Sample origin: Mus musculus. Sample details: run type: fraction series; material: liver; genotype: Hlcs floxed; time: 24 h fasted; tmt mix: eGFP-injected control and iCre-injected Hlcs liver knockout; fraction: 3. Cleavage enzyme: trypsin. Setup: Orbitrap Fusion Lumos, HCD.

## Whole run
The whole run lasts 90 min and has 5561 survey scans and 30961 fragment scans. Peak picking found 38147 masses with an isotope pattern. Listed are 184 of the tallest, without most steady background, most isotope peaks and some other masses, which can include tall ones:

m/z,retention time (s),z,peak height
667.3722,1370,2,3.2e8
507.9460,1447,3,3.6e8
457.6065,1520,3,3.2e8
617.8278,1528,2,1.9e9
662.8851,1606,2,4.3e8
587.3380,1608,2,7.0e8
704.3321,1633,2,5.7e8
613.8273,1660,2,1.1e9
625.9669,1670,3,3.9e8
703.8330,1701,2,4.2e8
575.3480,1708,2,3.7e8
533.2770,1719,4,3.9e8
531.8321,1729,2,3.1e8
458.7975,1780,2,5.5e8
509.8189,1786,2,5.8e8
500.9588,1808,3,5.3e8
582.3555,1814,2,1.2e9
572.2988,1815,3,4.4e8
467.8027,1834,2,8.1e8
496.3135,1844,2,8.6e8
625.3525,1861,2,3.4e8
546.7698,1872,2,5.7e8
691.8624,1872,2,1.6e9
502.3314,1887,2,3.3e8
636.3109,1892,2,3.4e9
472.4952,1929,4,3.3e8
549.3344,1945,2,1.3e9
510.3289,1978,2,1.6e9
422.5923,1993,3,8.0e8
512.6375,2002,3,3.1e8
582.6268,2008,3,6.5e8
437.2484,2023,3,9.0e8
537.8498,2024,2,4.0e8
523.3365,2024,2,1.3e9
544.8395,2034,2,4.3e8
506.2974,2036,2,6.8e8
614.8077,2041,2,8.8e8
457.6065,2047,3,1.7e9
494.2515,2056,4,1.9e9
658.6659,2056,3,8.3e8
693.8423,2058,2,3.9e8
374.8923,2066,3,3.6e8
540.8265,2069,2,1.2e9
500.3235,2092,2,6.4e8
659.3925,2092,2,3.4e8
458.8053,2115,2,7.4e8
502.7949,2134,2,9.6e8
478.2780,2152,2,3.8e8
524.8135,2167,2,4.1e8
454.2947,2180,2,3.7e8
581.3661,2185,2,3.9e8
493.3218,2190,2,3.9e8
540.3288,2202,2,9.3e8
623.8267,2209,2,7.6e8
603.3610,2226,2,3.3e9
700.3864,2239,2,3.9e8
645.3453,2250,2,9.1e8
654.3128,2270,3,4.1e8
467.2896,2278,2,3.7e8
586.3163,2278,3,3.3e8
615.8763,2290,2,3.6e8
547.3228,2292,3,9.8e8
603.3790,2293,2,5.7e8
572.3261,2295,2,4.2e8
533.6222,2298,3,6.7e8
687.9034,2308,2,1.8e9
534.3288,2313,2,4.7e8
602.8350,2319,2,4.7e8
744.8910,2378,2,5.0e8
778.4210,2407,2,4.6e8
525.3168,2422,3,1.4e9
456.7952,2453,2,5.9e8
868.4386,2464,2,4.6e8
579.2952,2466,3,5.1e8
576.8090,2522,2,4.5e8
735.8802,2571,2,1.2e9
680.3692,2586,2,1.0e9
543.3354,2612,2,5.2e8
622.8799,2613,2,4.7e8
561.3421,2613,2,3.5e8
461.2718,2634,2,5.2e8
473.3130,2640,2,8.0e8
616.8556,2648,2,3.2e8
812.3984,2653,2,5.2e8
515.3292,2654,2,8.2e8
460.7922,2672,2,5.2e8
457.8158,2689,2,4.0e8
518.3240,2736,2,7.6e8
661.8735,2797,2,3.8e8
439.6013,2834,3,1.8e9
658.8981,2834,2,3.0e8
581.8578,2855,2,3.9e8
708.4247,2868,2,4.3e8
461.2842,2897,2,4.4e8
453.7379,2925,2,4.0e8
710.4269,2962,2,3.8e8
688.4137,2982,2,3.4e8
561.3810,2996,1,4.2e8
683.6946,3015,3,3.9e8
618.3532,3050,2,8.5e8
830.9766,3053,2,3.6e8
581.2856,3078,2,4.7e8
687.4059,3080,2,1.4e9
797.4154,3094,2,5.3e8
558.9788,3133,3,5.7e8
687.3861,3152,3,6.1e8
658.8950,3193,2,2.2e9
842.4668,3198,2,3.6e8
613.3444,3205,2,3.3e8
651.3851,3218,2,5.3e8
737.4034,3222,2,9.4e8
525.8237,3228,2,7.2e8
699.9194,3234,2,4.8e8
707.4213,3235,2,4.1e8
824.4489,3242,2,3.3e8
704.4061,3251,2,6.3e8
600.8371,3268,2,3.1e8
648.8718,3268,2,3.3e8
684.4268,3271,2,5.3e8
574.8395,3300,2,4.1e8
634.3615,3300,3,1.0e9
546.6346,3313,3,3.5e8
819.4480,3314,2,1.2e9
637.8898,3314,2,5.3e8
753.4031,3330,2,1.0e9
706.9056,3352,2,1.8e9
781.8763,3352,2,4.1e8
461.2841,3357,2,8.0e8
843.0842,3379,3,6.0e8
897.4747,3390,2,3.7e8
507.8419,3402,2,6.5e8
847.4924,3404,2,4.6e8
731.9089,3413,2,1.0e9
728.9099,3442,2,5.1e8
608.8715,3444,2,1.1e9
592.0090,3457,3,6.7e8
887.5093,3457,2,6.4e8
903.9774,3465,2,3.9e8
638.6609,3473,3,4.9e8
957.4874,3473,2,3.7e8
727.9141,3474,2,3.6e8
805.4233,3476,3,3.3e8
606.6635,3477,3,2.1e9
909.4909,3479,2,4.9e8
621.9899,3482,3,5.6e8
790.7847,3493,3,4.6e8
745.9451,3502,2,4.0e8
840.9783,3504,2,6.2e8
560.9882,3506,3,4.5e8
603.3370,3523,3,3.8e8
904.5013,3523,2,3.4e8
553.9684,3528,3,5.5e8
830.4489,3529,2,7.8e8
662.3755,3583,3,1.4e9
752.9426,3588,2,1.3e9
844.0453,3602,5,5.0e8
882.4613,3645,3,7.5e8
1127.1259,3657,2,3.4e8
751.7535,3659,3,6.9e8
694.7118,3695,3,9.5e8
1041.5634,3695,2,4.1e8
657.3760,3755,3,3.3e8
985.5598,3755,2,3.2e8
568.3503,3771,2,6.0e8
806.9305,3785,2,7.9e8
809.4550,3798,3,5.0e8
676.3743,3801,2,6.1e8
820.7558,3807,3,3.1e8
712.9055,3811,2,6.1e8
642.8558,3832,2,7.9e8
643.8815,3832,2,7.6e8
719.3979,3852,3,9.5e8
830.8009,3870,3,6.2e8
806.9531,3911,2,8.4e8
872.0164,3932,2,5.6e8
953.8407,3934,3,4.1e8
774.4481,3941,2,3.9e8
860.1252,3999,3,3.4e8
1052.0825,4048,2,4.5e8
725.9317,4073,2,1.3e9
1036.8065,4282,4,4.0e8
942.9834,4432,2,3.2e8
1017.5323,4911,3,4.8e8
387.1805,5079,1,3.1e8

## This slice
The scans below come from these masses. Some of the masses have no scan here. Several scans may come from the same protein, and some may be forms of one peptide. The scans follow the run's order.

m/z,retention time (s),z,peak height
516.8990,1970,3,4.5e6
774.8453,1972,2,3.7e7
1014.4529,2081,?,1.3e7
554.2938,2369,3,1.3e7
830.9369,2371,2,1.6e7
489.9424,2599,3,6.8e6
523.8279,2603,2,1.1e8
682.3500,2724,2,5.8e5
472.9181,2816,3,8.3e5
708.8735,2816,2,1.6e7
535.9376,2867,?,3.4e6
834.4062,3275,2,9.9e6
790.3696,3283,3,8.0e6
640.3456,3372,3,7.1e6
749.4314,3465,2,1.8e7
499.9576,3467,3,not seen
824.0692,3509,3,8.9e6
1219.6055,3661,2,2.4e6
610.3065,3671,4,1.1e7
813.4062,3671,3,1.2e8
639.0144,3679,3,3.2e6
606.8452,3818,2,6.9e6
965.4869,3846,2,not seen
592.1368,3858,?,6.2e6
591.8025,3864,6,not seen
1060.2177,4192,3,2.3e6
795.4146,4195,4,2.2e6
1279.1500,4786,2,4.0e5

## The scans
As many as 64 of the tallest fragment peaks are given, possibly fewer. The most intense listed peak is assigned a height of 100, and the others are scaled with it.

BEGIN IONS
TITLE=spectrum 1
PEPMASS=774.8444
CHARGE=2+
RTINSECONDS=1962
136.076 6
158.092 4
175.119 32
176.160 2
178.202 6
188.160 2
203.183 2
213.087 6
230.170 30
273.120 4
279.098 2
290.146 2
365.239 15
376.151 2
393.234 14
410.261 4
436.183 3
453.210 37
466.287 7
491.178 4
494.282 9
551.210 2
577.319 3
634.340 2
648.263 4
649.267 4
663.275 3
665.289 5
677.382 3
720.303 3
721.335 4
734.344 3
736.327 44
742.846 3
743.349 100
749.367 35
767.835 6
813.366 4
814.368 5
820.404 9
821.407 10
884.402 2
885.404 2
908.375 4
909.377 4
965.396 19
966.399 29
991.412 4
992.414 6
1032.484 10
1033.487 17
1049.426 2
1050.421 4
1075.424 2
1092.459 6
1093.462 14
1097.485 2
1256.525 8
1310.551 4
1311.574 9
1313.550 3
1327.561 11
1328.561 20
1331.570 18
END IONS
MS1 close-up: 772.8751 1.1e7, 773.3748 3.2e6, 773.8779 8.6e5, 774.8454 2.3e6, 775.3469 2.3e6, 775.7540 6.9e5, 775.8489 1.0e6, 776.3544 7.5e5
ID: (+229.16)-YTM(+15.99)GDAPDYDR
Match confidence: 99%
Fragment ions: 175.119 y1, 290.146 y2, 453.210 y3, 665.289 y5, 736.327 y6, 908.375 y8, 393.234 b1, 494.282 b2, 813.366 b5, 884.402 b6, 158.092 y1-NH3, 273.120 y2-NH3, 436.183 y3-NH3, 551.210 y4-NH3, 648.263 y5-NH3, 991.412 y9-CH4SO, 1092.459 y10-CH4SO, 577.319 b3-CH4SO, 634.340 b4-CH4SO, 749.367 b5-CH4SO, 820.404 b6-CH4SO, 1032.484 b8-CH4SO, 365.239 a1, 466.287 a2, 742.846 prec-CH4SO++, 376.151 PDY internal, 491.178 PDYD internal, 136.076 immonium Y, 230.170 whole tag, 885.404 b6 13C

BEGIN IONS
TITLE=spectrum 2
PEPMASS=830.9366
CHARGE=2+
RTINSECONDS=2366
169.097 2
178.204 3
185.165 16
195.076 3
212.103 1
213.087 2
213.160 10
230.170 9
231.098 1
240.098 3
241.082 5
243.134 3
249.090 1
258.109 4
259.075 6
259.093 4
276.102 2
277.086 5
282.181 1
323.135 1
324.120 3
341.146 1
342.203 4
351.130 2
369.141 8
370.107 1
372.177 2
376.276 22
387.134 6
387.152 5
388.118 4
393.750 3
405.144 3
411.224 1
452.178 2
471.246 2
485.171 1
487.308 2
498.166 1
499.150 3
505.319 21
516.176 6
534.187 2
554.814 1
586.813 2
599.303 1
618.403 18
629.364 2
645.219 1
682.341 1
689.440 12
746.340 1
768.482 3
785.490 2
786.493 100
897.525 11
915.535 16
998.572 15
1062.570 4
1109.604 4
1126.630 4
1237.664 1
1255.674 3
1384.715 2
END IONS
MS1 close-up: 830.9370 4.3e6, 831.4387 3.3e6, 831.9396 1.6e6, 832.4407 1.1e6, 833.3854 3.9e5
ID: VIEEQM(+15.99)EPALEK(+229.16)
Match confidence: 99%
Fragment ions: 376.276 y1, 505.319 y2, 618.403 y3, 689.440 y4, 786.493 y5, 915.535 y6, 1062.570 y7, 213.160 b2, 342.203 b3, 471.246 b4, 599.303 b5, 746.340 b6, 487.308 y2-H2O, 768.482 y5-H2O, 897.525 y6-H2O, 998.572 y7-CH4SO, 1126.630 y8-CH4SO, 586.813 y8-H2O++, 1255.674 y9-CH4SO, 1384.715 y10-CH4SO, 682.341 b6-CH4SO, 185.165 a2, 169.097 PA internal, 231.098 EE-CO internal, 240.098 EQ-H2O internal, 241.082 EE-H2O internal, 243.134 IE internal, 249.090 M(+15.99)E-CO internal, 258.109 EQ internal, 259.075 M(+15.99)E-H2O internal, 259.093 EE internal, 276.102 QM(+15.99) internal, 277.086 M(+15.99)E internal, 282.181 PAL internal, 369.141 EEQ-H2O internal, 372.177 IEE internal, 387.134 EQM(+15.99)-H2O internal, 387.152 EEQ internal, 405.144 EQM(+15.99) internal, 411.224 EPAL internal, 534.187 EEQM(+15.99) internal, 230.170 whole tag

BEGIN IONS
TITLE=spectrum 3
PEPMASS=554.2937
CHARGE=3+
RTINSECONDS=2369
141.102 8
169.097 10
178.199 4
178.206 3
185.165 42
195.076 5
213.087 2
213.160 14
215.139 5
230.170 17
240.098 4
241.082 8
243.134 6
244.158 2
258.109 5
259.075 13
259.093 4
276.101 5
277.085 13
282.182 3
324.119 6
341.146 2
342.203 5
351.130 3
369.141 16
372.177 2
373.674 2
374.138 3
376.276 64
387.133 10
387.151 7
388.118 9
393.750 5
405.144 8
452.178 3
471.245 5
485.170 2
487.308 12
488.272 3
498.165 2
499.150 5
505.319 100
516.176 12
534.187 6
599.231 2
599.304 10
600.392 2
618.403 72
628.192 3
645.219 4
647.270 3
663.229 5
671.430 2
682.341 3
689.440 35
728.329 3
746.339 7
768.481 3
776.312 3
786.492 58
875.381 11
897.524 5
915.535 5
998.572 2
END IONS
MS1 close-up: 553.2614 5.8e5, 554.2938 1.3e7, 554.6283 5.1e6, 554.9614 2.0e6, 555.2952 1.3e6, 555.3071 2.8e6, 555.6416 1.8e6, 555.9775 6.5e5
The same neutral mass as scan 2, at another charge and at about the same time. Shared peaks include that scan's b5, b6, y1, y2, y3, y4, y5 and y6.
ID: VIEEQM(+15.99)EPALEK(+229.16)
Match confidence: 99%
Fragment ions: 376.276 y1, 505.319 y2, 618.403 y3, 689.440 y4, 786.492 y5, 393.750 y5++, 915.535 y6, 213.160 b2, 342.203 b3, 471.245 b4, 599.304 b5, 746.339 b6, 875.381 b7, 487.308 y2-H2O, 244.158 y2-H2O++, 600.392 y3-H2O, 671.430 y4-H2O, 768.481 y5-H2O, 897.524 y6-H2O, 998.572 y7-CH4SO, 682.341 b6-CH4SO, 728.329 b6-H2O, 185.165 a2, 141.102 PA-CO internal, 169.097 PA internal, 215.139 IE-CO internal, 240.098 EQ-H2O internal, 241.082 EE-H2O internal, 243.134 IE internal, 258.109 EQ internal, 259.075 M(+15.99)E-H2O internal, 259.093 EE internal, 276.101 QM(+15.99) internal, 277.085 M(+15.99)E internal, 282.182 PAL internal, 369.141 EEQ-H2O internal, 372.177 IEE internal, 374.138 M(+15.99)EP internal, 387.133 EQM(+15.99)-H2O internal, 387.151 EEQ internal, 405.144 EQM(+15.99) internal, 534.187 EEQM(+15.99) internal, 230.170 whole tag

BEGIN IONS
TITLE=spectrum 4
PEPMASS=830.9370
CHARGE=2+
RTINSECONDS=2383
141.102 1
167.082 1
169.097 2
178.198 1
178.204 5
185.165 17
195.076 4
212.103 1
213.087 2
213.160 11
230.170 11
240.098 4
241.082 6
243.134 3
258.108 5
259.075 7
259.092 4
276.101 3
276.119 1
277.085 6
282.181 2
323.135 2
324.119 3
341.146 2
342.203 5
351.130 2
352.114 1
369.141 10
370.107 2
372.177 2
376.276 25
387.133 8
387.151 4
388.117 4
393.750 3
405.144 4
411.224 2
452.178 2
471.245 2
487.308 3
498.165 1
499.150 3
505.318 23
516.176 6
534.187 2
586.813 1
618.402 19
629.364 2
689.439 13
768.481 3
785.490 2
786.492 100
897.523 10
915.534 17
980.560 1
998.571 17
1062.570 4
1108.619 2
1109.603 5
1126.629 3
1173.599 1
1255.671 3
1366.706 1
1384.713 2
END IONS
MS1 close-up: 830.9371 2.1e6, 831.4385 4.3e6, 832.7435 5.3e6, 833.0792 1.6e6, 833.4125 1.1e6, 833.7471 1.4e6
Same neutral mass as scan 3, at another charge and at about the same time. The peaks in common include scan 3's b3, b4, y1, y2, y3, y4, y5 and y6.
ID: VIEEQM(+15.99)EPALEK(+229.16)
Match confidence: 99%
Fragment ions: 376.276 y1, 505.318 y2, 618.402 y3, 689.439 y4, 786.492 y5, 915.534 y6, 1062.570 y7, 213.160 b2, 342.203 b3, 471.245 b4, 487.308 y2-H2O, 768.481 y5-H2O, 897.523 y6-H2O, 998.571 y7-CH4SO, 1126.629 y8-CH4SO, 1173.599 y8-NH3, 586.813 y8-H2O++, 1255.671 y9-CH4SO, 1384.713 y10-CH4SO, 185.165 a2, 141.102 PA-CO internal, 169.097 PA internal, 240.098 EQ-H2O internal, 241.082 EE-H2O internal, 243.134 IE internal, 258.108 EQ internal, 259.075 M(+15.99)E-H2O internal, 259.092 EE internal, 276.101 QM(+15.99) internal, 277.085 M(+15.99)E internal, 282.181 PAL internal, 369.141 EEQ-H2O internal, 372.177 IEE internal, 387.133 EQM(+15.99)-H2O internal, 387.151 EEQ internal, 405.144 EQM(+15.99) internal, 411.224 EPAL internal, 534.187 EEQM(+15.99) internal, 230.170 whole tag

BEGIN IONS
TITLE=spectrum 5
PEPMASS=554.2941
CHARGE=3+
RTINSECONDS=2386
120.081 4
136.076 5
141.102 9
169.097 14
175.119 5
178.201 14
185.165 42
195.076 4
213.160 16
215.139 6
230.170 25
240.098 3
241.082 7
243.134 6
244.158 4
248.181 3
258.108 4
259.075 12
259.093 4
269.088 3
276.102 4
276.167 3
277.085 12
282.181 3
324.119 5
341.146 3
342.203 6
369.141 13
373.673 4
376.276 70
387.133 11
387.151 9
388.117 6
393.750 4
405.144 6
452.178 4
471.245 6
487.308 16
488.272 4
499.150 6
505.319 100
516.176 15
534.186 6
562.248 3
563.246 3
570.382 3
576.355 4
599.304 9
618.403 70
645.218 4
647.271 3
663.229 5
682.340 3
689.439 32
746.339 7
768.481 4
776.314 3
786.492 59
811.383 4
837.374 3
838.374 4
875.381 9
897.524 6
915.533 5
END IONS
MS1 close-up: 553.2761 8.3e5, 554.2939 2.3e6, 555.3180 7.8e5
The same neutral mass as scan 4, at another charge and at about the same time. The peaks in common include that scan's b3, b4, y1, y2, y3, y4, y5 and y6.
ID: VIEEQM(+15.99)EPALEK(+229.16)
Match confidence: 99%
Fragment ions: 376.276 y1, 505.319 y2, 618.403 y3, 689.439 y4, 786.492 y5, 393.750 y5++, 915.533 y6, 213.160 b2, 342.203 b3, 471.245 b4, 599.304 b5, 746.339 b6, 875.381 b7, 487.308 y2-H2O, 244.158 y2-H2O++, 768.481 y5-H2O, 897.524 y6-H2O, 682.340 b6-CH4SO, 811.383 b7-CH4SO, 185.165 a2, 141.102 PA-CO internal, 169.097 PA internal, 215.139 IE-CO internal, 240.098 EQ-H2O internal, 241.082 EE-H2O internal, 243.134 IE internal, 258.108 EQ internal, 259.075 M(+15.99)E-H2O internal, 259.093 EE internal, 276.102 QM(+15.99) internal, 277.085 M(+15.99)E internal, 282.181 PAL internal, 369.141 EEQ-H2O internal, 387.133 EQM(+15.99)-H2O internal, 387.151 EEQ internal, 405.144 EQM(+15.99) internal, 534.186 EEQM(+15.99) internal, 230.170 whole tag

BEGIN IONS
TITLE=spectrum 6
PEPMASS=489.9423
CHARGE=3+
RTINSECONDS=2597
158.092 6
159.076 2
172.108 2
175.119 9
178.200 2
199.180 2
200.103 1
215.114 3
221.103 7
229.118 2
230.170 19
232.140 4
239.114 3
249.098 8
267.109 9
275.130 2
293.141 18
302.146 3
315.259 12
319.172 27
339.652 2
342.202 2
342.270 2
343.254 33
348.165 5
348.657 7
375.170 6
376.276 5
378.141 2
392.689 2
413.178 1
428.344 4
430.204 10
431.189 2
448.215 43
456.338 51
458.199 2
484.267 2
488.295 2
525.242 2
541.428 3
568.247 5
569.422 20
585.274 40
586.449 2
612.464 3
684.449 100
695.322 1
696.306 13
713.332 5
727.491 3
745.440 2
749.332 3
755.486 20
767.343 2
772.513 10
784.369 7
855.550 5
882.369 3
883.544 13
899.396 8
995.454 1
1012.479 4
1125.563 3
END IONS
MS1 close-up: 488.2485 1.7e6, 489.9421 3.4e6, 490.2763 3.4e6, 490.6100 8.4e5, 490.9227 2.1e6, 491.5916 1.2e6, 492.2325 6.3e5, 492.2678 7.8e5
ID: (+229.16)-ILLDAQHESGR
Match confidence: 99%
Fragment ions: 175.119 y1, 232.140 y2, 319.172 y3, 448.215 y4, 585.274 y5, 293.141 y5++, 713.332 y6, 784.369 y7, 392.689 y7++, 899.396 y8, 1012.479 y9, 1125.563 y10, 343.254 b1, 456.338 b2, 569.422 b3, 684.449 b4, 755.486 b5, 883.544 b6, 158.092 y1-NH3, 215.114 y2-NH3, 302.146 y3-NH3, 430.204 y4-H2O, 431.189 y4-NH3, 568.247 y5-NH3, 695.322 y6-H2O, 696.306 y6-NH3, 348.165 y6-H2O++, 348.657 y6-NH3++, 767.343 y7-NH3, 882.369 y8-NH3, 995.454 y9-NH3, 315.259 a1, 428.344 a2, 541.428 a3, 727.491 a5, 855.550 a6, 484.267 prec-NH3+++, 172.108 AQ-CO internal, 200.103 AQ internal, 229.118 LD internal, 239.114 HE-CO internal, 249.098 HE-H2O internal, 267.109 HE internal, 342.202 LLD internal, 230.170 whole tag

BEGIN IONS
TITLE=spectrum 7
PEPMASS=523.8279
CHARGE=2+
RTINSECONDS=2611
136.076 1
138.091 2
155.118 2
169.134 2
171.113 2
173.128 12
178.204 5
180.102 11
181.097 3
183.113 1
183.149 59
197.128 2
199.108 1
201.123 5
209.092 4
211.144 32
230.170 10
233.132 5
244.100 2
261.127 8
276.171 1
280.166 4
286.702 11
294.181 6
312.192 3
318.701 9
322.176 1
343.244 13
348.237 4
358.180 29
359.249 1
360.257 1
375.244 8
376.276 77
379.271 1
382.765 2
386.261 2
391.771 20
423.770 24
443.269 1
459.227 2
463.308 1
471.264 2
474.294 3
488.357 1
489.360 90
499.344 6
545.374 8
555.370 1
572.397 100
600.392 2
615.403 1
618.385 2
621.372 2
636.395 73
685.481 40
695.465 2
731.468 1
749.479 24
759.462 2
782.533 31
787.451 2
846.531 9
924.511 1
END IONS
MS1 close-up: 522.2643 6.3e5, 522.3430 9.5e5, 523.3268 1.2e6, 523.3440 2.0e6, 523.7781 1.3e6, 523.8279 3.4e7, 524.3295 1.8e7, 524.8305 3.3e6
ID: VTPLM(+15.99)IK(+229.16)
Match confidence: 95%
Fragment ions: 376.276 y1, 489.360 y2, 636.395 y3, 749.479 y4, 375.244 y4++, 846.531 y5, 423.770 y5++, 474.294 y6++, 201.123 b2, 359.249 y1-NH3, 572.397 y3-CH4SO, 618.385 y3-H2O, 685.481 y4-CH4SO, 731.468 y4-H2O, 343.244 y4-CH4SO++, 782.533 y5-CH4SO, 391.771 y5-CH4SO++, 183.113 b2-H2O, 280.166 b3-H2O, 173.128 a2, 171.113 TP-CO internal, 181.097 TP-H2O internal, 183.149 PL-CO internal, 199.108 TP internal, 211.144 PL internal, 233.132 LM(+15.99)-CO internal, 261.127 LM(+15.99) internal, 294.181 TPL-H2O internal, 312.192 TPL internal, 358.180 PLM(+15.99) internal, 459.227 TPLM(+15.99) internal, 471.264 PLM(+15.99)I internal, 230.170 whole tag

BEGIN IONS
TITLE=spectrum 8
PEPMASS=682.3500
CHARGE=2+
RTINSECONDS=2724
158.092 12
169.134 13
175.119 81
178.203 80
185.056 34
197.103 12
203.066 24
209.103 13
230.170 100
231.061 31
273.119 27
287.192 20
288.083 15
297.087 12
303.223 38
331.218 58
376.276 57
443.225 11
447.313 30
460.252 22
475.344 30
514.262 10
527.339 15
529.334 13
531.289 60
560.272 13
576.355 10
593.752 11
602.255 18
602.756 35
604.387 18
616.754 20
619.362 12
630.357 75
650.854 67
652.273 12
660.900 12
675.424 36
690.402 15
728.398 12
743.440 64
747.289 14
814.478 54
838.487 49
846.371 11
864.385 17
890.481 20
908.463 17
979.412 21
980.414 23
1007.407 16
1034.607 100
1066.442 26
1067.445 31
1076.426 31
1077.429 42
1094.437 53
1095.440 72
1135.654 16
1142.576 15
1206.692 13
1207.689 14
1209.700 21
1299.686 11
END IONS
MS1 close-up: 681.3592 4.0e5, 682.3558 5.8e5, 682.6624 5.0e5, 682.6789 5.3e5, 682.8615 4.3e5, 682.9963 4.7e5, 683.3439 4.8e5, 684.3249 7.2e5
ID: none found

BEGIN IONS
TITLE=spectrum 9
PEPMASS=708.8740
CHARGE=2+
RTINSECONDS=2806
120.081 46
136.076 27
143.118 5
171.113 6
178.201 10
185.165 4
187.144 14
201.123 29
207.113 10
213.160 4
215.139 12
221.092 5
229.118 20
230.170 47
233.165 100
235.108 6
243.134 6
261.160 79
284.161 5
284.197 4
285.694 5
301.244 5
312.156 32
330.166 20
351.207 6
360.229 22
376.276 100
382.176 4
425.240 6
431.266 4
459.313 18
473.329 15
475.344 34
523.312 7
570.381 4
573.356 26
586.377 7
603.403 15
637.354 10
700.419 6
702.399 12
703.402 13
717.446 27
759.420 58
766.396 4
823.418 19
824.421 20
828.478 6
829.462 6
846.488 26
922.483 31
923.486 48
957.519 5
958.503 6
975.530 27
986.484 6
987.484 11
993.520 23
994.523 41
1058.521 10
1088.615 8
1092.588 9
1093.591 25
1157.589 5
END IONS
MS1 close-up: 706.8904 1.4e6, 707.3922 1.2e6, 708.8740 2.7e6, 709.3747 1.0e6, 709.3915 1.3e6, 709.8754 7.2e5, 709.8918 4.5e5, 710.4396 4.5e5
ID: FIVAYGENM(+15.99)K(+229.16)
Match confidence: 99%
Fragment ions: 376.276 y1, 523.312 y2, 637.354 y3, 766.396 y4, 823.418 y5, 986.484 y6, 261.160 b2, 360.229 b3, 431.266 b4, 459.313 y2-CH4SO, 573.356 y3-CH4SO, 702.399 y4-CH4SO, 759.420 y5-CH4SO, 922.483 y6-CH4SO, 993.520 y7-CH4SO, 1092.588 y8-CH4SO, 233.165 a2, 284.197 IVA internal, 120.081 immonium F, 136.076 immonium Y, 230.170 whole tag, 824.421 y5 13C

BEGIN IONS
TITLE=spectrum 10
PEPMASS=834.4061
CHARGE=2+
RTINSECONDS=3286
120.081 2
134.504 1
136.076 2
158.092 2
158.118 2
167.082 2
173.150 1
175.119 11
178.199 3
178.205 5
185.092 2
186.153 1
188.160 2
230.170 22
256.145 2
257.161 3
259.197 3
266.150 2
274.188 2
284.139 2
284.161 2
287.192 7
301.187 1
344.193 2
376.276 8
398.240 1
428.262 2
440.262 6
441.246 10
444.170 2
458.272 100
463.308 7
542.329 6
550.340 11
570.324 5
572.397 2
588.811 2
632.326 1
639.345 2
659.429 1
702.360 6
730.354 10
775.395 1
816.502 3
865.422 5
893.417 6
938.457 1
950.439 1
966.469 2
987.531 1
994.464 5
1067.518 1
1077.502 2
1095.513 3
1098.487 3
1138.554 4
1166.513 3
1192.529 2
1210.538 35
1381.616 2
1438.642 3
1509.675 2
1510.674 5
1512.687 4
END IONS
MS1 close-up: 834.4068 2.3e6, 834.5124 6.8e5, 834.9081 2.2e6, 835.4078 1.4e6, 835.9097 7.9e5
ID: (+229.16)-GPWC(+57.02)YTTDPSVR
Match confidence: 99%
Fragment ions: 175.119 y1, 274.188 y2, 458.272 y4, 775.395 y7, 938.457 y8, 1098.487 y9, 1381.616 y11, 287.192 b1, 570.324 b3, 730.354 b4, 893.417 b5, 994.464 b6, 1095.513 b7, 1210.538 b8, 158.092 y1-NH3, 257.161 y2-NH3, 344.193 y3-NH3, 440.262 y4-H2O, 441.246 y4-NH3, 1077.502 b7-H2O, 1192.529 b8-H2O, 259.197 a1, 542.329 a3, 702.360 a4, 865.422 a5, 966.469 a6, 1067.518 a7, 167.082 PS-H2O internal, 185.092 PS internal, 256.145 PW-CO internal, 266.150 PSV-H2O internal, 284.139 PW internal, 284.161 PSV internal, 444.170 PWC(+57.02) internal, 136.076 immonium Y, 230.170 whole tag

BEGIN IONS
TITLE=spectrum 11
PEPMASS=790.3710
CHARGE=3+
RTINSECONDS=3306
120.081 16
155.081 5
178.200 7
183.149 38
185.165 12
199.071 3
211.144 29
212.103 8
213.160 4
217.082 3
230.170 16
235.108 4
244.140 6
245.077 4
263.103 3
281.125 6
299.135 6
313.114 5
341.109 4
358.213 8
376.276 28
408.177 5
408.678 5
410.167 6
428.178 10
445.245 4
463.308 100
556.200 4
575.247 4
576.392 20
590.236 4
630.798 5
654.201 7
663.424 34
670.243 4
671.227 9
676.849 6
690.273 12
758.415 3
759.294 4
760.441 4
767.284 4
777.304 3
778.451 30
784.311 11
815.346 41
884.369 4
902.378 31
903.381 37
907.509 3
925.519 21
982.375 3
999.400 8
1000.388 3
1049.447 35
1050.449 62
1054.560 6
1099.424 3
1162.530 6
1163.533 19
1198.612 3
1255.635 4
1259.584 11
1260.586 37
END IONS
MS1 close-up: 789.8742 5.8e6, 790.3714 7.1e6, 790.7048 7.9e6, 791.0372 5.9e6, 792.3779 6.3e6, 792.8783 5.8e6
ID: QSDENNLTDPGGSEFDSISK(+229.16)
Match confidence: 99%
Fragment ions: 376.276 y1, 463.308 y2, 576.392 y3, 663.424 y4, 778.451 y5, 925.519 y6, 1054.560 y7, 1198.612 y9, 1255.635 y10, 676.849 y11++, 902.378 b8, 760.441 y5-H2O, 907.509 y6-H2O, 199.071 b2-NH3, 313.114 b3-H2O, 556.200 b5-H2O, 670.243 b6-H2O, 671.227 b6-NH3, 784.311 b7-NH3, 884.369 b8-H2O, 999.400 b9-H2O, 1000.388 b9-NH3, 155.081 PG internal, 212.103 PGG internal, 217.082 TD internal, 235.108 FD-CO internal, 245.077 DE internal, 263.103 FD internal, 299.135 PGGS internal, 428.178 PGGSE internal, 575.247 PGGSEF internal, 120.081 immonium F, 230.170 whole tag

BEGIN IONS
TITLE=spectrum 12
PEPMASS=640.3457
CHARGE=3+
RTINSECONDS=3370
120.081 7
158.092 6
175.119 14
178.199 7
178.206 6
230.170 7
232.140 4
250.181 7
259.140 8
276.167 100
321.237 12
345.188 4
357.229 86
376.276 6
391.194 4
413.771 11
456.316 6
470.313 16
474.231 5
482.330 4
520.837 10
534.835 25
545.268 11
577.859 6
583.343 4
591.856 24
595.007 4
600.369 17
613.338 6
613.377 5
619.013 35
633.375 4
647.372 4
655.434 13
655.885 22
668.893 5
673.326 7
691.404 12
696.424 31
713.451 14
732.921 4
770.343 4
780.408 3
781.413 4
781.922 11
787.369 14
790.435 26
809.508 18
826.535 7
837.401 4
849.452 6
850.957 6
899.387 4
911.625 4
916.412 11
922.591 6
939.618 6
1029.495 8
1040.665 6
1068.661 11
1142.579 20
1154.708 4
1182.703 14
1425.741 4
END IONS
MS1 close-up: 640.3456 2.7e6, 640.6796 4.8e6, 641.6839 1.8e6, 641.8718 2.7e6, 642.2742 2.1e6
ID: (+229.16)-IRVDILENQAM(+15.99)DTR
Match confidence: 99%
Fragment ions: 175.119 y1, 276.167 y2, 391.194 y3, 474.231 y12+++, 250.181 b2++, 713.451 b4, 357.229 b4++, 826.535 b5, 413.771 b5++, 939.618 b6, 470.313 b6++, 1068.661 b7, 534.835 b7++, 1182.703 b8, 591.856 b8++, 655.885 b9++, 691.404 b10++, 158.092 y1-NH3, 259.140 y2-NH3, 545.268 y5-CH4SO, 673.326 y6-CH4SO, 787.369 y7-CH4SO, 916.412 y8-CH4SO, 1029.495 y9-CH4SO, 1142.579 y10-CH4SO, 482.330 b2-NH3, 696.424 b4-NH3, 809.508 b5-NH3, 922.591 b6-NH3, 583.343 b8-NH3++, 647.372 b9-NH3++, 911.625 a6, 1040.665 a7, 1154.708 a8, 619.013 prec-CH4SO+++, 230.170 whole tag

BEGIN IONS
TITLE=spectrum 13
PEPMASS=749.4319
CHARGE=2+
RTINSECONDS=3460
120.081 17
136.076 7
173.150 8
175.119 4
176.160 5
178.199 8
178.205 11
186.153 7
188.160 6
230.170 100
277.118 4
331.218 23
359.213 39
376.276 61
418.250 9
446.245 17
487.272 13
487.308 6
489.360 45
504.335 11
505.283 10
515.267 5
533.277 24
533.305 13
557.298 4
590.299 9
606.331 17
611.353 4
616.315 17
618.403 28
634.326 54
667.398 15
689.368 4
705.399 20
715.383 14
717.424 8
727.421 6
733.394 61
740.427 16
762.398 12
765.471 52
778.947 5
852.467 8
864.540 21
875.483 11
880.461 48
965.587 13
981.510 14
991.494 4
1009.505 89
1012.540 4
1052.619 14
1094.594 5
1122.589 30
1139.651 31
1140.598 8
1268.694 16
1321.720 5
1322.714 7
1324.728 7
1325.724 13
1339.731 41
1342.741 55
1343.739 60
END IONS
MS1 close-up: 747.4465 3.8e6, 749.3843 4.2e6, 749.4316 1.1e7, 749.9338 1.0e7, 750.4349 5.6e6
ID: (+229.16)-ESSTVFELK(+229.16)
Match confidence: 99%
Fragment ions: 376.276 y1, 489.360 y2, 618.403 y3, 765.471 y4, 864.540 y5, 965.587 y6, 1052.619 y7, 1139.651 y8, 359.213 b1, 446.245 b2, 533.277 b3, 634.326 b4, 733.394 b5, 880.461 b6, 1009.505 b7, 1122.589 b8, 515.267 b3-H2O, 616.315 b4-H2O, 715.383 b5-H2O, 991.494 b7-H2O, 331.218 a1, 418.250 a2, 505.283 a3, 606.331 a4, 705.399 a5, 852.467 a6, 981.510 a7, 1094.594 a8, 740.427 prec-H2O++, 277.118 FE internal, 120.081 immonium F, 230.170 whole tag

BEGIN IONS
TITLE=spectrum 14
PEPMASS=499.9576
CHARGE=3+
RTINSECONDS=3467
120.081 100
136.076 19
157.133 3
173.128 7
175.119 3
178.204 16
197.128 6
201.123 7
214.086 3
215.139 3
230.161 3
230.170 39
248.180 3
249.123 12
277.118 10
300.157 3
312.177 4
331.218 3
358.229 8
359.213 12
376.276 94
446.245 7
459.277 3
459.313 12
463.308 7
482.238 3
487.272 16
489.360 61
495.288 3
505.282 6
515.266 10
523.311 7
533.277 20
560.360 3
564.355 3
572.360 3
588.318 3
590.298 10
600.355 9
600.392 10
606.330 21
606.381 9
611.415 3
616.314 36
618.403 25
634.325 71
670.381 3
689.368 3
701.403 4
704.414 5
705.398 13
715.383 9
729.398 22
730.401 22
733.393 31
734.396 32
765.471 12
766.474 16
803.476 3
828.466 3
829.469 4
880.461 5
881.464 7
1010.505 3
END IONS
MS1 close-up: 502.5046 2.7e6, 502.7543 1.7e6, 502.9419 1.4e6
Same neutral mass as scan 13, in a different charge state and at about the same time. Shared peaks include that scan's b3, b4, b5, b6, y1, y2, y3 and y4.
ID: (+229.16)-ESSTVFELK(+229.16)
Match confidence: 99%
Fragment ions: 376.276 y1, 489.360 y2, 618.403 y3, 765.471 y4, 359.213 b1, 446.245 b2, 533.277 b3, 634.325 b4, 733.393 b5, 880.461 b6, 600.392 y3-H2O, 515.266 b3-H2O, 616.314 b4-H2O, 715.383 b5-H2O, 331.218 a1, 505.282 a3, 606.330 a4, 705.398 a5, 173.128 TV-CO internal, 201.123 TV internal, 249.123 FE-CO internal, 277.118 FE internal, 120.081 immonium F, 230.170 whole tag

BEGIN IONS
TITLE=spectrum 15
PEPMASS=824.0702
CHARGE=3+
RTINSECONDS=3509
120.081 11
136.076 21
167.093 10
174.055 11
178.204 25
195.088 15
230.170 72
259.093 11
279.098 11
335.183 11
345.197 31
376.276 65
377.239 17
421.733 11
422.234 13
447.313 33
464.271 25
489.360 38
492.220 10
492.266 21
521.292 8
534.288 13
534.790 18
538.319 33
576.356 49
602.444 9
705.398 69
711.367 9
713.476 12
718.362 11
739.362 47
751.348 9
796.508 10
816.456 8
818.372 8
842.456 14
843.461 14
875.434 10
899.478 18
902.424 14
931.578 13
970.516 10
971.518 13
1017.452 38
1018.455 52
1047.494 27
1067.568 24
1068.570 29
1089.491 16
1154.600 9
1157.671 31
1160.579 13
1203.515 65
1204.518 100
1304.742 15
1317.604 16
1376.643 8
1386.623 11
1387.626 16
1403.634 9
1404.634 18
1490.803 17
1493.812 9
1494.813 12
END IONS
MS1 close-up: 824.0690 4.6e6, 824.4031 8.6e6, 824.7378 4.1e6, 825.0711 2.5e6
ID: (+229.16)-FSGW(+31.99)YDADLSPAGHEEAK(+229.16)
Match confidence: 90%
Fragment ions: 376.276 y1, 447.313 y2, 576.356 y3, 705.398 y4, 842.456 y5, 421.733 y5++, 899.478 y6, 970.516 y7, 1067.568 y8, 534.288 y8++, 1154.600 y9, 1047.494 y17++, 377.239 b1, 464.271 b2, 521.292 b3, 739.362 b4, 902.424 b5, 1017.452 b6, 1203.515 b8, 1403.634 b10, 711.367 a4, 167.093 GH-CO internal, 195.088 GH internal, 259.093 EE internal, 279.098 YD internal, 492.220 PAGHE internal, 120.081 immonium F, 136.076 immonium Y, 230.170 whole tag, 843.461 y5 13C, 1068.570 y8 13C

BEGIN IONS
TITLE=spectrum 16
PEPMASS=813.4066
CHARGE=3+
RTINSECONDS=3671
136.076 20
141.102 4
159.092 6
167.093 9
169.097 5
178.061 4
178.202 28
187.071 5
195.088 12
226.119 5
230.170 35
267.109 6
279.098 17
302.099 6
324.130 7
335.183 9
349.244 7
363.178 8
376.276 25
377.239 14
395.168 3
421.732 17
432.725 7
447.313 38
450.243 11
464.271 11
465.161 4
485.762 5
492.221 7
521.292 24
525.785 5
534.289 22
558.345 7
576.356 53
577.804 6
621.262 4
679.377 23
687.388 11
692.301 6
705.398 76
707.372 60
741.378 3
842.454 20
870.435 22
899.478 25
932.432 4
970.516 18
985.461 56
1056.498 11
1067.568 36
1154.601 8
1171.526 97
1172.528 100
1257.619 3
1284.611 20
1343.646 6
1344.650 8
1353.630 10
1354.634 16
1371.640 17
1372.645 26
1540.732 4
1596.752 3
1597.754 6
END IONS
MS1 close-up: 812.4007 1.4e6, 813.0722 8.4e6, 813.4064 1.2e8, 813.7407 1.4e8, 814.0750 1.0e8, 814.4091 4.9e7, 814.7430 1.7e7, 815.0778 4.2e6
Against scan 15, this peptide measures about 31.99 Da lighter. The peaks in common include that scan's y4, y5, y5++, y6, y7, y8, y8++ and y9. Moved by the same mass: scan 15's b4 to 707.372, b5 to 870.435, b6 to 985.461, b8 to 1171.526, b10 to 1371.640.
ID: (+229.16)-FSGWYDADLSPAGHEEAK(+229.16)
Match confidence: 99%
Fragment ions: 376.276 y1, 447.313 y2, 576.356 y3, 705.398 y4, 842.454 y5, 421.732 y5++, 899.478 y6, 450.243 y6++, 970.516 y7, 485.762 y7++, 1067.568 y8, 534.289 y8++, 1154.601 y9, 577.804 y9++, 377.239 b1, 464.271 b2, 521.292 b3, 707.372 b4, 870.435 b5, 985.461 b6, 1056.498 b7, 1171.526 b8, 1284.611 b9, 1371.640 b10, 1596.752 b13, 558.345 y3-H2O, 687.388 y4-H2O, 1353.630 b10-H2O, 349.244 a1, 679.377 a4, 1343.646 a10, 141.102 PA-CO internal, 167.093 GH-CO internal, 169.097 PA internal, 187.071 DA internal, 195.088 GH internal, 226.119 PAG internal, 267.109 HE internal, 279.098 YD internal, 302.099 DAD internal, 324.130 GHE internal, 363.178 PAGH internal, 395.168 AGHE internal, 465.161 YDAD internal, 492.221 PAGHE internal, 621.262 PAGHEE internal, 136.076 immonium Y, 159.092 immonium W, 230.170 whole tag, 1172.528 b8 13C, 1344.650 a10 13C, 1354.634 b10-H2O 13C, 1372.645 b10 13C, 1597.754 b13 13C

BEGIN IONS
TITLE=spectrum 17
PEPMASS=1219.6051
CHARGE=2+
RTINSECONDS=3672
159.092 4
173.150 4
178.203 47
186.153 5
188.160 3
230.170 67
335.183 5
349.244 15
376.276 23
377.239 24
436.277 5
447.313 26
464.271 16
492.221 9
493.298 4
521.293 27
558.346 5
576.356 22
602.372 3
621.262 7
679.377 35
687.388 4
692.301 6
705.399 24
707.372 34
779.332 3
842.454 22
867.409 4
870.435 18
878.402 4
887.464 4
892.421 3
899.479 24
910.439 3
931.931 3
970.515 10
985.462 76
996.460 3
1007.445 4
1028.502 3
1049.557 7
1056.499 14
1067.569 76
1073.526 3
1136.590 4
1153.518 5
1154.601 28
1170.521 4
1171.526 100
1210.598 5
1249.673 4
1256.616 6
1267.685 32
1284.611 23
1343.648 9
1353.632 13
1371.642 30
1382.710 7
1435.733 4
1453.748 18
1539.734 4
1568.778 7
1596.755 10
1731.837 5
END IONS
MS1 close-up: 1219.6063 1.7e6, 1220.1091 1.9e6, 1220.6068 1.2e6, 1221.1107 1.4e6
Same neutral mass as scan 16, at another charge and at about the same time. The peaks in common include that scan's y2, y3, y4, y5, y6, y7, y8 and y9.
ID: (+229.16)-FSGWYDADLSPAGHEEAK(+229.16)
Match confidence: 99%
Fragment ions: 376.276 y1, 447.313 y2, 576.356 y3, 705.399 y4, 842.454 y5, 899.479 y6, 970.515 y7, 1067.569 y8, 1154.601 y9, 1267.685 y10, 1382.710 y11, 1453.748 y12, 1568.778 y13, 1731.837 y14, 377.239 b1, 464.271 b2, 521.293 b3, 707.372 b4, 870.435 b5, 985.462 b6, 1056.499 b7, 1171.526 b8, 1284.611 b9, 1371.642 b10, 1539.734 b12, 1596.755 b13, 867.409 b14++, 931.931 b15++, 996.460 b16++, 558.346 y3-H2O, 687.388 y4-H2O, 1049.557 y8-H2O, 1136.590 y9-H2O, 1249.673 y10-H2O, 1435.733 y12-H2O, 1153.518 b8-H2O, 1353.632 b10-H2O, 349.244 a1, 436.277 a2, 493.298 a3, 679.377 a4, 1028.502 a7, 1256.616 a9, 1343.648 a10, 1210.598 prec-H2O++, 492.221 PAGHE internal, 621.262 PAGHEE internal, 159.092 immonium W, 230.170 whole tag

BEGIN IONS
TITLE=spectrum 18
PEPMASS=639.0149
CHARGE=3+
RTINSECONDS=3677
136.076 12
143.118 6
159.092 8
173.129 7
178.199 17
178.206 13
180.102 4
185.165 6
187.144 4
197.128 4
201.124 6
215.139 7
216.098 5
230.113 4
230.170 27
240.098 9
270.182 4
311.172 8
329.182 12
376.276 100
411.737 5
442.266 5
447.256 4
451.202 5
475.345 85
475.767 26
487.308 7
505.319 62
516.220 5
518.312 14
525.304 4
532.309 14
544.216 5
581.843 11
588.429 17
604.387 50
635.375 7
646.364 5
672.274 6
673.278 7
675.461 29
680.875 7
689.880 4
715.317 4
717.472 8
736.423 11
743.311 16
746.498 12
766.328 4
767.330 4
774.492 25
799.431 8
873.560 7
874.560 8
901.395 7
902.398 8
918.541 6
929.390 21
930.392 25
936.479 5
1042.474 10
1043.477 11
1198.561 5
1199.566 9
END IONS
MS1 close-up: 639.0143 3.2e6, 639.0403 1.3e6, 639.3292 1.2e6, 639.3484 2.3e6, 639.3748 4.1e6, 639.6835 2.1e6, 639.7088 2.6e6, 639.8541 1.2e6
ID: YGEGHQAWIVGIVEK(+229.16)
Match confidence: 99%
Fragment ions: 376.276 y1, 505.319 y2, 604.387 y3, 717.472 y4, 774.492 y5, 873.560 y6, 544.216 b5, 672.274 b6, 743.311 b7, 929.390 b8, 1042.474 b9, 1198.561 b11, 487.308 y2-H2O, 516.220 a5, 715.317 a7, 901.395 a8, 270.182 IVG internal, 136.076 immonium Y, 159.092 immonium W, 230.170 whole tag, 902.398 a8 13C, 1043.477 b9 13C

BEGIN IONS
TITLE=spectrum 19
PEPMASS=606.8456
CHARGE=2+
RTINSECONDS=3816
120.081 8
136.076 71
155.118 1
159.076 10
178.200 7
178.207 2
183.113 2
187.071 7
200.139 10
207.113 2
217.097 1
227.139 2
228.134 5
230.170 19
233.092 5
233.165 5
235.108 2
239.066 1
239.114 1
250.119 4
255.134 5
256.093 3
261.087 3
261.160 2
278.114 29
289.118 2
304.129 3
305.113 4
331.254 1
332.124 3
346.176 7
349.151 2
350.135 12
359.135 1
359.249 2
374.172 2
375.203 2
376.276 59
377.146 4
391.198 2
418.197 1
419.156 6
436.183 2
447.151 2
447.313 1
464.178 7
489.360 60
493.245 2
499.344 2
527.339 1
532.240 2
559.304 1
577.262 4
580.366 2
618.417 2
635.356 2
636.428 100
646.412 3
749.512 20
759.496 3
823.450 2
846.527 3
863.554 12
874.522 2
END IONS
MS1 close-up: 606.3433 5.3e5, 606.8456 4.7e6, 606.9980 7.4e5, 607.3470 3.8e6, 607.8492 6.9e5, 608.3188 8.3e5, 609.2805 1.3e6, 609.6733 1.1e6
ID: DAYNIFLK(+229.16)
Match confidence: 99%
Fragment ions: 376.276 y1, 489.360 y2, 636.428 y3, 749.512 y4, 863.554 y5, 187.071 b2, 350.135 b3, 464.178 b4, 577.262 b5, 359.249 y1-NH3, 618.417 y3-H2O, 846.527 y5-NH3, 332.124 b3-H2O, 447.151 b4-NH3, 159.076 a2, 436.183 a4, 200.139 NI-CO internal, 207.113 AY-CO internal, 228.134 NI internal, 233.165 IF-CO internal, 235.108 AY internal, 250.119 YN-CO internal, 261.160 IF internal, 278.114 YN internal, 349.151 AYN internal, 375.203 NIF internal, 391.198 YNI internal, 120.081 immonium F, 136.076 immonium Y, 230.170 whole tag

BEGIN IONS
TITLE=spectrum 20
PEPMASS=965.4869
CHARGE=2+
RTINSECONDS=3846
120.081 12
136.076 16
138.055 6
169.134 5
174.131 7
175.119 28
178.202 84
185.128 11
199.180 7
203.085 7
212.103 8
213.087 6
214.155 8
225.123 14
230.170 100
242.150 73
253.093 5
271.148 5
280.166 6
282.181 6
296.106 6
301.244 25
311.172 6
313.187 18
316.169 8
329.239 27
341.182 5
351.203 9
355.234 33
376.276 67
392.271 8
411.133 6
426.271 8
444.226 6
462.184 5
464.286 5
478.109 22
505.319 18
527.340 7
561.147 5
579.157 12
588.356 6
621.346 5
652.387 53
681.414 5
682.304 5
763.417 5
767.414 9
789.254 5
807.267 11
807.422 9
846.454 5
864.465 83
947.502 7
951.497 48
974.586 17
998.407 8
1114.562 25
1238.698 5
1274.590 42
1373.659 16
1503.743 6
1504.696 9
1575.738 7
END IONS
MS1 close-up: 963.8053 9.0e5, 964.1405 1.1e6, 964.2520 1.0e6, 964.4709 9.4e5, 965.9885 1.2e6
ID: IQLAMVC(+57.02)YSPDFEK(+229.16)
Match confidence: 99%
Fragment ions: 376.276 y1, 505.319 y2, 652.387 y3, 767.414 y4, 864.465 y5, 951.497 y6, 1114.562 y7, 1274.590 y8, 1373.659 y9, 1504.696 y10, 1575.738 y11, 242.150 b2, 355.234 b3, 426.271 b4, 846.454 y5-H2O, 225.123 b2-NH3, 214.155 a2, 185.128 LA internal, 203.085 AM internal, 213.087 PD internal, 313.187 QLA internal, 316.169 LAM internal, 411.133 C(+57.02)YS internal, 444.226 QLAM internal, 462.184 AMVC(+57.02) internal, 120.081 immonium F, 136.076 immonium Y, 230.170 whole tag

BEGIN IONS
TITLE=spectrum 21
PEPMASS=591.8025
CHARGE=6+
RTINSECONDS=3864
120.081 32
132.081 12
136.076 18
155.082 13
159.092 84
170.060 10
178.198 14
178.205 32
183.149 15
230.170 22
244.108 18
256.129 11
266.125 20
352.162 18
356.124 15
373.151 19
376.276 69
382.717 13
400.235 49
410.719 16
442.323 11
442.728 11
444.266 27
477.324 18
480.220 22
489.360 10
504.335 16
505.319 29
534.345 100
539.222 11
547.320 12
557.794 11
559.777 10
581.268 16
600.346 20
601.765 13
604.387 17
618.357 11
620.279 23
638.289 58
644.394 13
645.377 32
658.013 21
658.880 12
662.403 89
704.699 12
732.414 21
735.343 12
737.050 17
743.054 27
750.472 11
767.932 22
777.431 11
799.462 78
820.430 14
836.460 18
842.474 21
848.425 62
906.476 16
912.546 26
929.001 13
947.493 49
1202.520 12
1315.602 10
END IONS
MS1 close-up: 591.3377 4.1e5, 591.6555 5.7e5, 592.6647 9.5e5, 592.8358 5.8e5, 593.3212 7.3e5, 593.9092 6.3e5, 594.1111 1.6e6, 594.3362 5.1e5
ID: no reliable match

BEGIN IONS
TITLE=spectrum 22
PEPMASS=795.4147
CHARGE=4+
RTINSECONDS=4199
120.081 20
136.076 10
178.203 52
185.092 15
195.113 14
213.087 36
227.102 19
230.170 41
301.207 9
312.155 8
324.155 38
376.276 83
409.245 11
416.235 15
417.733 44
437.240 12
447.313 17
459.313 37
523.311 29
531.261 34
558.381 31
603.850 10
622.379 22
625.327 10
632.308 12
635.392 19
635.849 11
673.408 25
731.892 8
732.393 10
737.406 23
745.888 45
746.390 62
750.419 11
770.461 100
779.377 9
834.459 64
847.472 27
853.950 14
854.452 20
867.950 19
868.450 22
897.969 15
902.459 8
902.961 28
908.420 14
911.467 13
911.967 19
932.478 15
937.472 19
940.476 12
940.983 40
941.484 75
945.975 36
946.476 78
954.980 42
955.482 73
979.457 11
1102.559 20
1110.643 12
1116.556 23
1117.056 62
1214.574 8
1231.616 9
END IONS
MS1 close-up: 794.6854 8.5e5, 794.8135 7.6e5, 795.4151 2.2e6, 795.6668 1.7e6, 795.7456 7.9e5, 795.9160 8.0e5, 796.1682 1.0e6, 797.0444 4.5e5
ID: (+229.16)-ADDTFEALRIEPFSSPPELPDVM(+15.99)K(+229.16)
Match confidence: 99%
Fragment ions: 376.276 y1, 523.311 y2, 622.379 y3, 737.406 y4, 834.459 y5, 417.733 y5++, 635.849 y9++, 301.207 b1, 416.235 b2, 531.261 b3, 632.308 b4, 779.377 b5, 908.420 b6, 979.457 b7, 745.888 b11++, 867.950 b13++, 911.467 b14++, 954.980 b15++, 1116.556 b18++, 459.313 y2-CH4SO, 558.381 y3-CH4SO, 673.408 y4-CH4SO, 770.461 y5-CH4SO, 603.850 y9-CH4SO++, 1231.616 b9-NH3, 902.459 b14-H2O++, 945.975 b15-H2O++, 946.476 b15-NH3++, 185.092 SP internal, 195.113 PP internal, 213.087 PD internal, 227.102 EP internal, 312.155 PDV internal, 324.155 PPE internal, 437.240 PPEL internal, 120.081 immonium F, 230.170 whole tag, 746.390 b11++ 13C, 868.450 b13++ 13C, 911.967 b14++ 13C, 955.482 b15++ 13C

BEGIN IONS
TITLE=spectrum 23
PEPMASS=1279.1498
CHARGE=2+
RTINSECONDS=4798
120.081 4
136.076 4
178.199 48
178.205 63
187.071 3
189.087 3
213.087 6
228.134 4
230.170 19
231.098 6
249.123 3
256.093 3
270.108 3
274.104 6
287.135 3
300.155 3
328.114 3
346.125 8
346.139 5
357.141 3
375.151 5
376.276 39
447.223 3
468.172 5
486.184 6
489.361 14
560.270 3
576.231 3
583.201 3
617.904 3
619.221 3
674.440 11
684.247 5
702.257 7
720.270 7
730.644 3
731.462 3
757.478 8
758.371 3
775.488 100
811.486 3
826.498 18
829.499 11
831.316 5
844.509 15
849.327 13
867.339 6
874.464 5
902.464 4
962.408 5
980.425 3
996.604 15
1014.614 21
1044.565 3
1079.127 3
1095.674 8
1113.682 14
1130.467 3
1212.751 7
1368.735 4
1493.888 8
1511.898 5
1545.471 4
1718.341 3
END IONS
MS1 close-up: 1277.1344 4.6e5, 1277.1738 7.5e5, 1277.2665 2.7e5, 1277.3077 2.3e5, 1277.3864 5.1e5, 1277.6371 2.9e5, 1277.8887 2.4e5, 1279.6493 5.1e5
ID: not identified

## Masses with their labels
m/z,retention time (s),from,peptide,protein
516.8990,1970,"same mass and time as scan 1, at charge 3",(+229.16)-YTM(+15.99)GDAPDYDR,Gstm2 (or a close relative)
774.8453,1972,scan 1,(+229.16)-YTM(+15.99)GDAPDYDR,Gstm2 (or a close relative)
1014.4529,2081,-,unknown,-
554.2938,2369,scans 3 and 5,VIEEQM(+15.99)EPALEK(+229.16),Lrpprc
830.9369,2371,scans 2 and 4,VIEEQM(+15.99)EPALEK(+229.16),Lrpprc
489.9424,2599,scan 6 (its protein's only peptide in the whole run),(+229.16)-ILLDAQHESGR,Bnip3 (rests on one peptide)
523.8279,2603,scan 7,VTPLM(+15.99)IK(+229.16),Sephs2 (or a close relative)
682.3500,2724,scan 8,unknown,-
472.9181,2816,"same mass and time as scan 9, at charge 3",FIVAYGENM(+15.99)K(+229.16),Tmt1b
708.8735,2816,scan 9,FIVAYGENM(+15.99)K(+229.16),Tmt1b
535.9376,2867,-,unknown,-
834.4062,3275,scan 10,(+229.16)-GPWC(+57.02)YTTDPSVR,Plg
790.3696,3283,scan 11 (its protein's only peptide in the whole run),QSDENNLTDPGGSEFDSISK(+229.16),Ilrun (rests on one peptide)
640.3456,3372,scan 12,(+229.16)-IRVDILENQAM(+15.99)DTR,Gstm2
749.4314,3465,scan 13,(+229.16)-ESSTVFELK(+229.16),Elob
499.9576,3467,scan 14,(+229.16)-ESSTVFELK(+229.16),Elob
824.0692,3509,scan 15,(+229.16)-FSGW(+31.99)YDADLSPAGHEEAK(+229.16),Pgam1
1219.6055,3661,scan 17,(+229.16)-FSGWYDADLSPAGHEEAK(+229.16),Pgam1
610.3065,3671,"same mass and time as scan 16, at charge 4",(+229.16)-FSGWYDADLSPAGHEEAK(+229.16),Pgam1
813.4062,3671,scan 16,(+229.16)-FSGWYDADLSPAGHEEAK(+229.16),Pgam1
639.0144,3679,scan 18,YGEGHQAWIVGIVEK(+229.16),Sephs2
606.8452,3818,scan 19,DAYNIFLK(+229.16),Lrpprc
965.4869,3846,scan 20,IQLAMVC(+57.02)YSPDFEK(+229.16),Gstm2
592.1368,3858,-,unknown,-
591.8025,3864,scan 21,unknown,-
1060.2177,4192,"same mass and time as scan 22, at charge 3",(+229.16)-ADDTFEALRIEPFSSPPELPDVM(+15.99)K(+229.16),Elob
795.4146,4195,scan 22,(+229.16)-ADDTFEALRIEPFSSPPELPDVM(+15.99)K(+229.16),Elob
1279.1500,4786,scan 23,unknown,-

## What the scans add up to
- Scans 1, 12 and 20: 3 peptides of Glutathione S-transferase Mu 2 (Gstm2, P15626). These scans cover residues 33-43 and 95-122 of its 218 residues. 1 of the peptides could also come from a close relative.
- Scans 2, 3, 4, 5 and 19: 2 peptides of Leucine-rich PPR motif-containing protein, mitochondrial (Lrpprc, Q6PB66). These scans cover residues 1049-1056 and 1223-1234 of its 1392 residues.
- Scans 7 and 18: 2 peptides of Selenide, water dikinase 2 (Sephs2, P97364). These scans cover residues 194-200 and 398-412 of its 452 residues. 1 of the peptides could also come from a close relative.
- Scans 13, 14 and 22: 2 peptides of Elongin-B (Elob, P62869). These scans cover residues 20-28 and 81-104 of its 118 residues.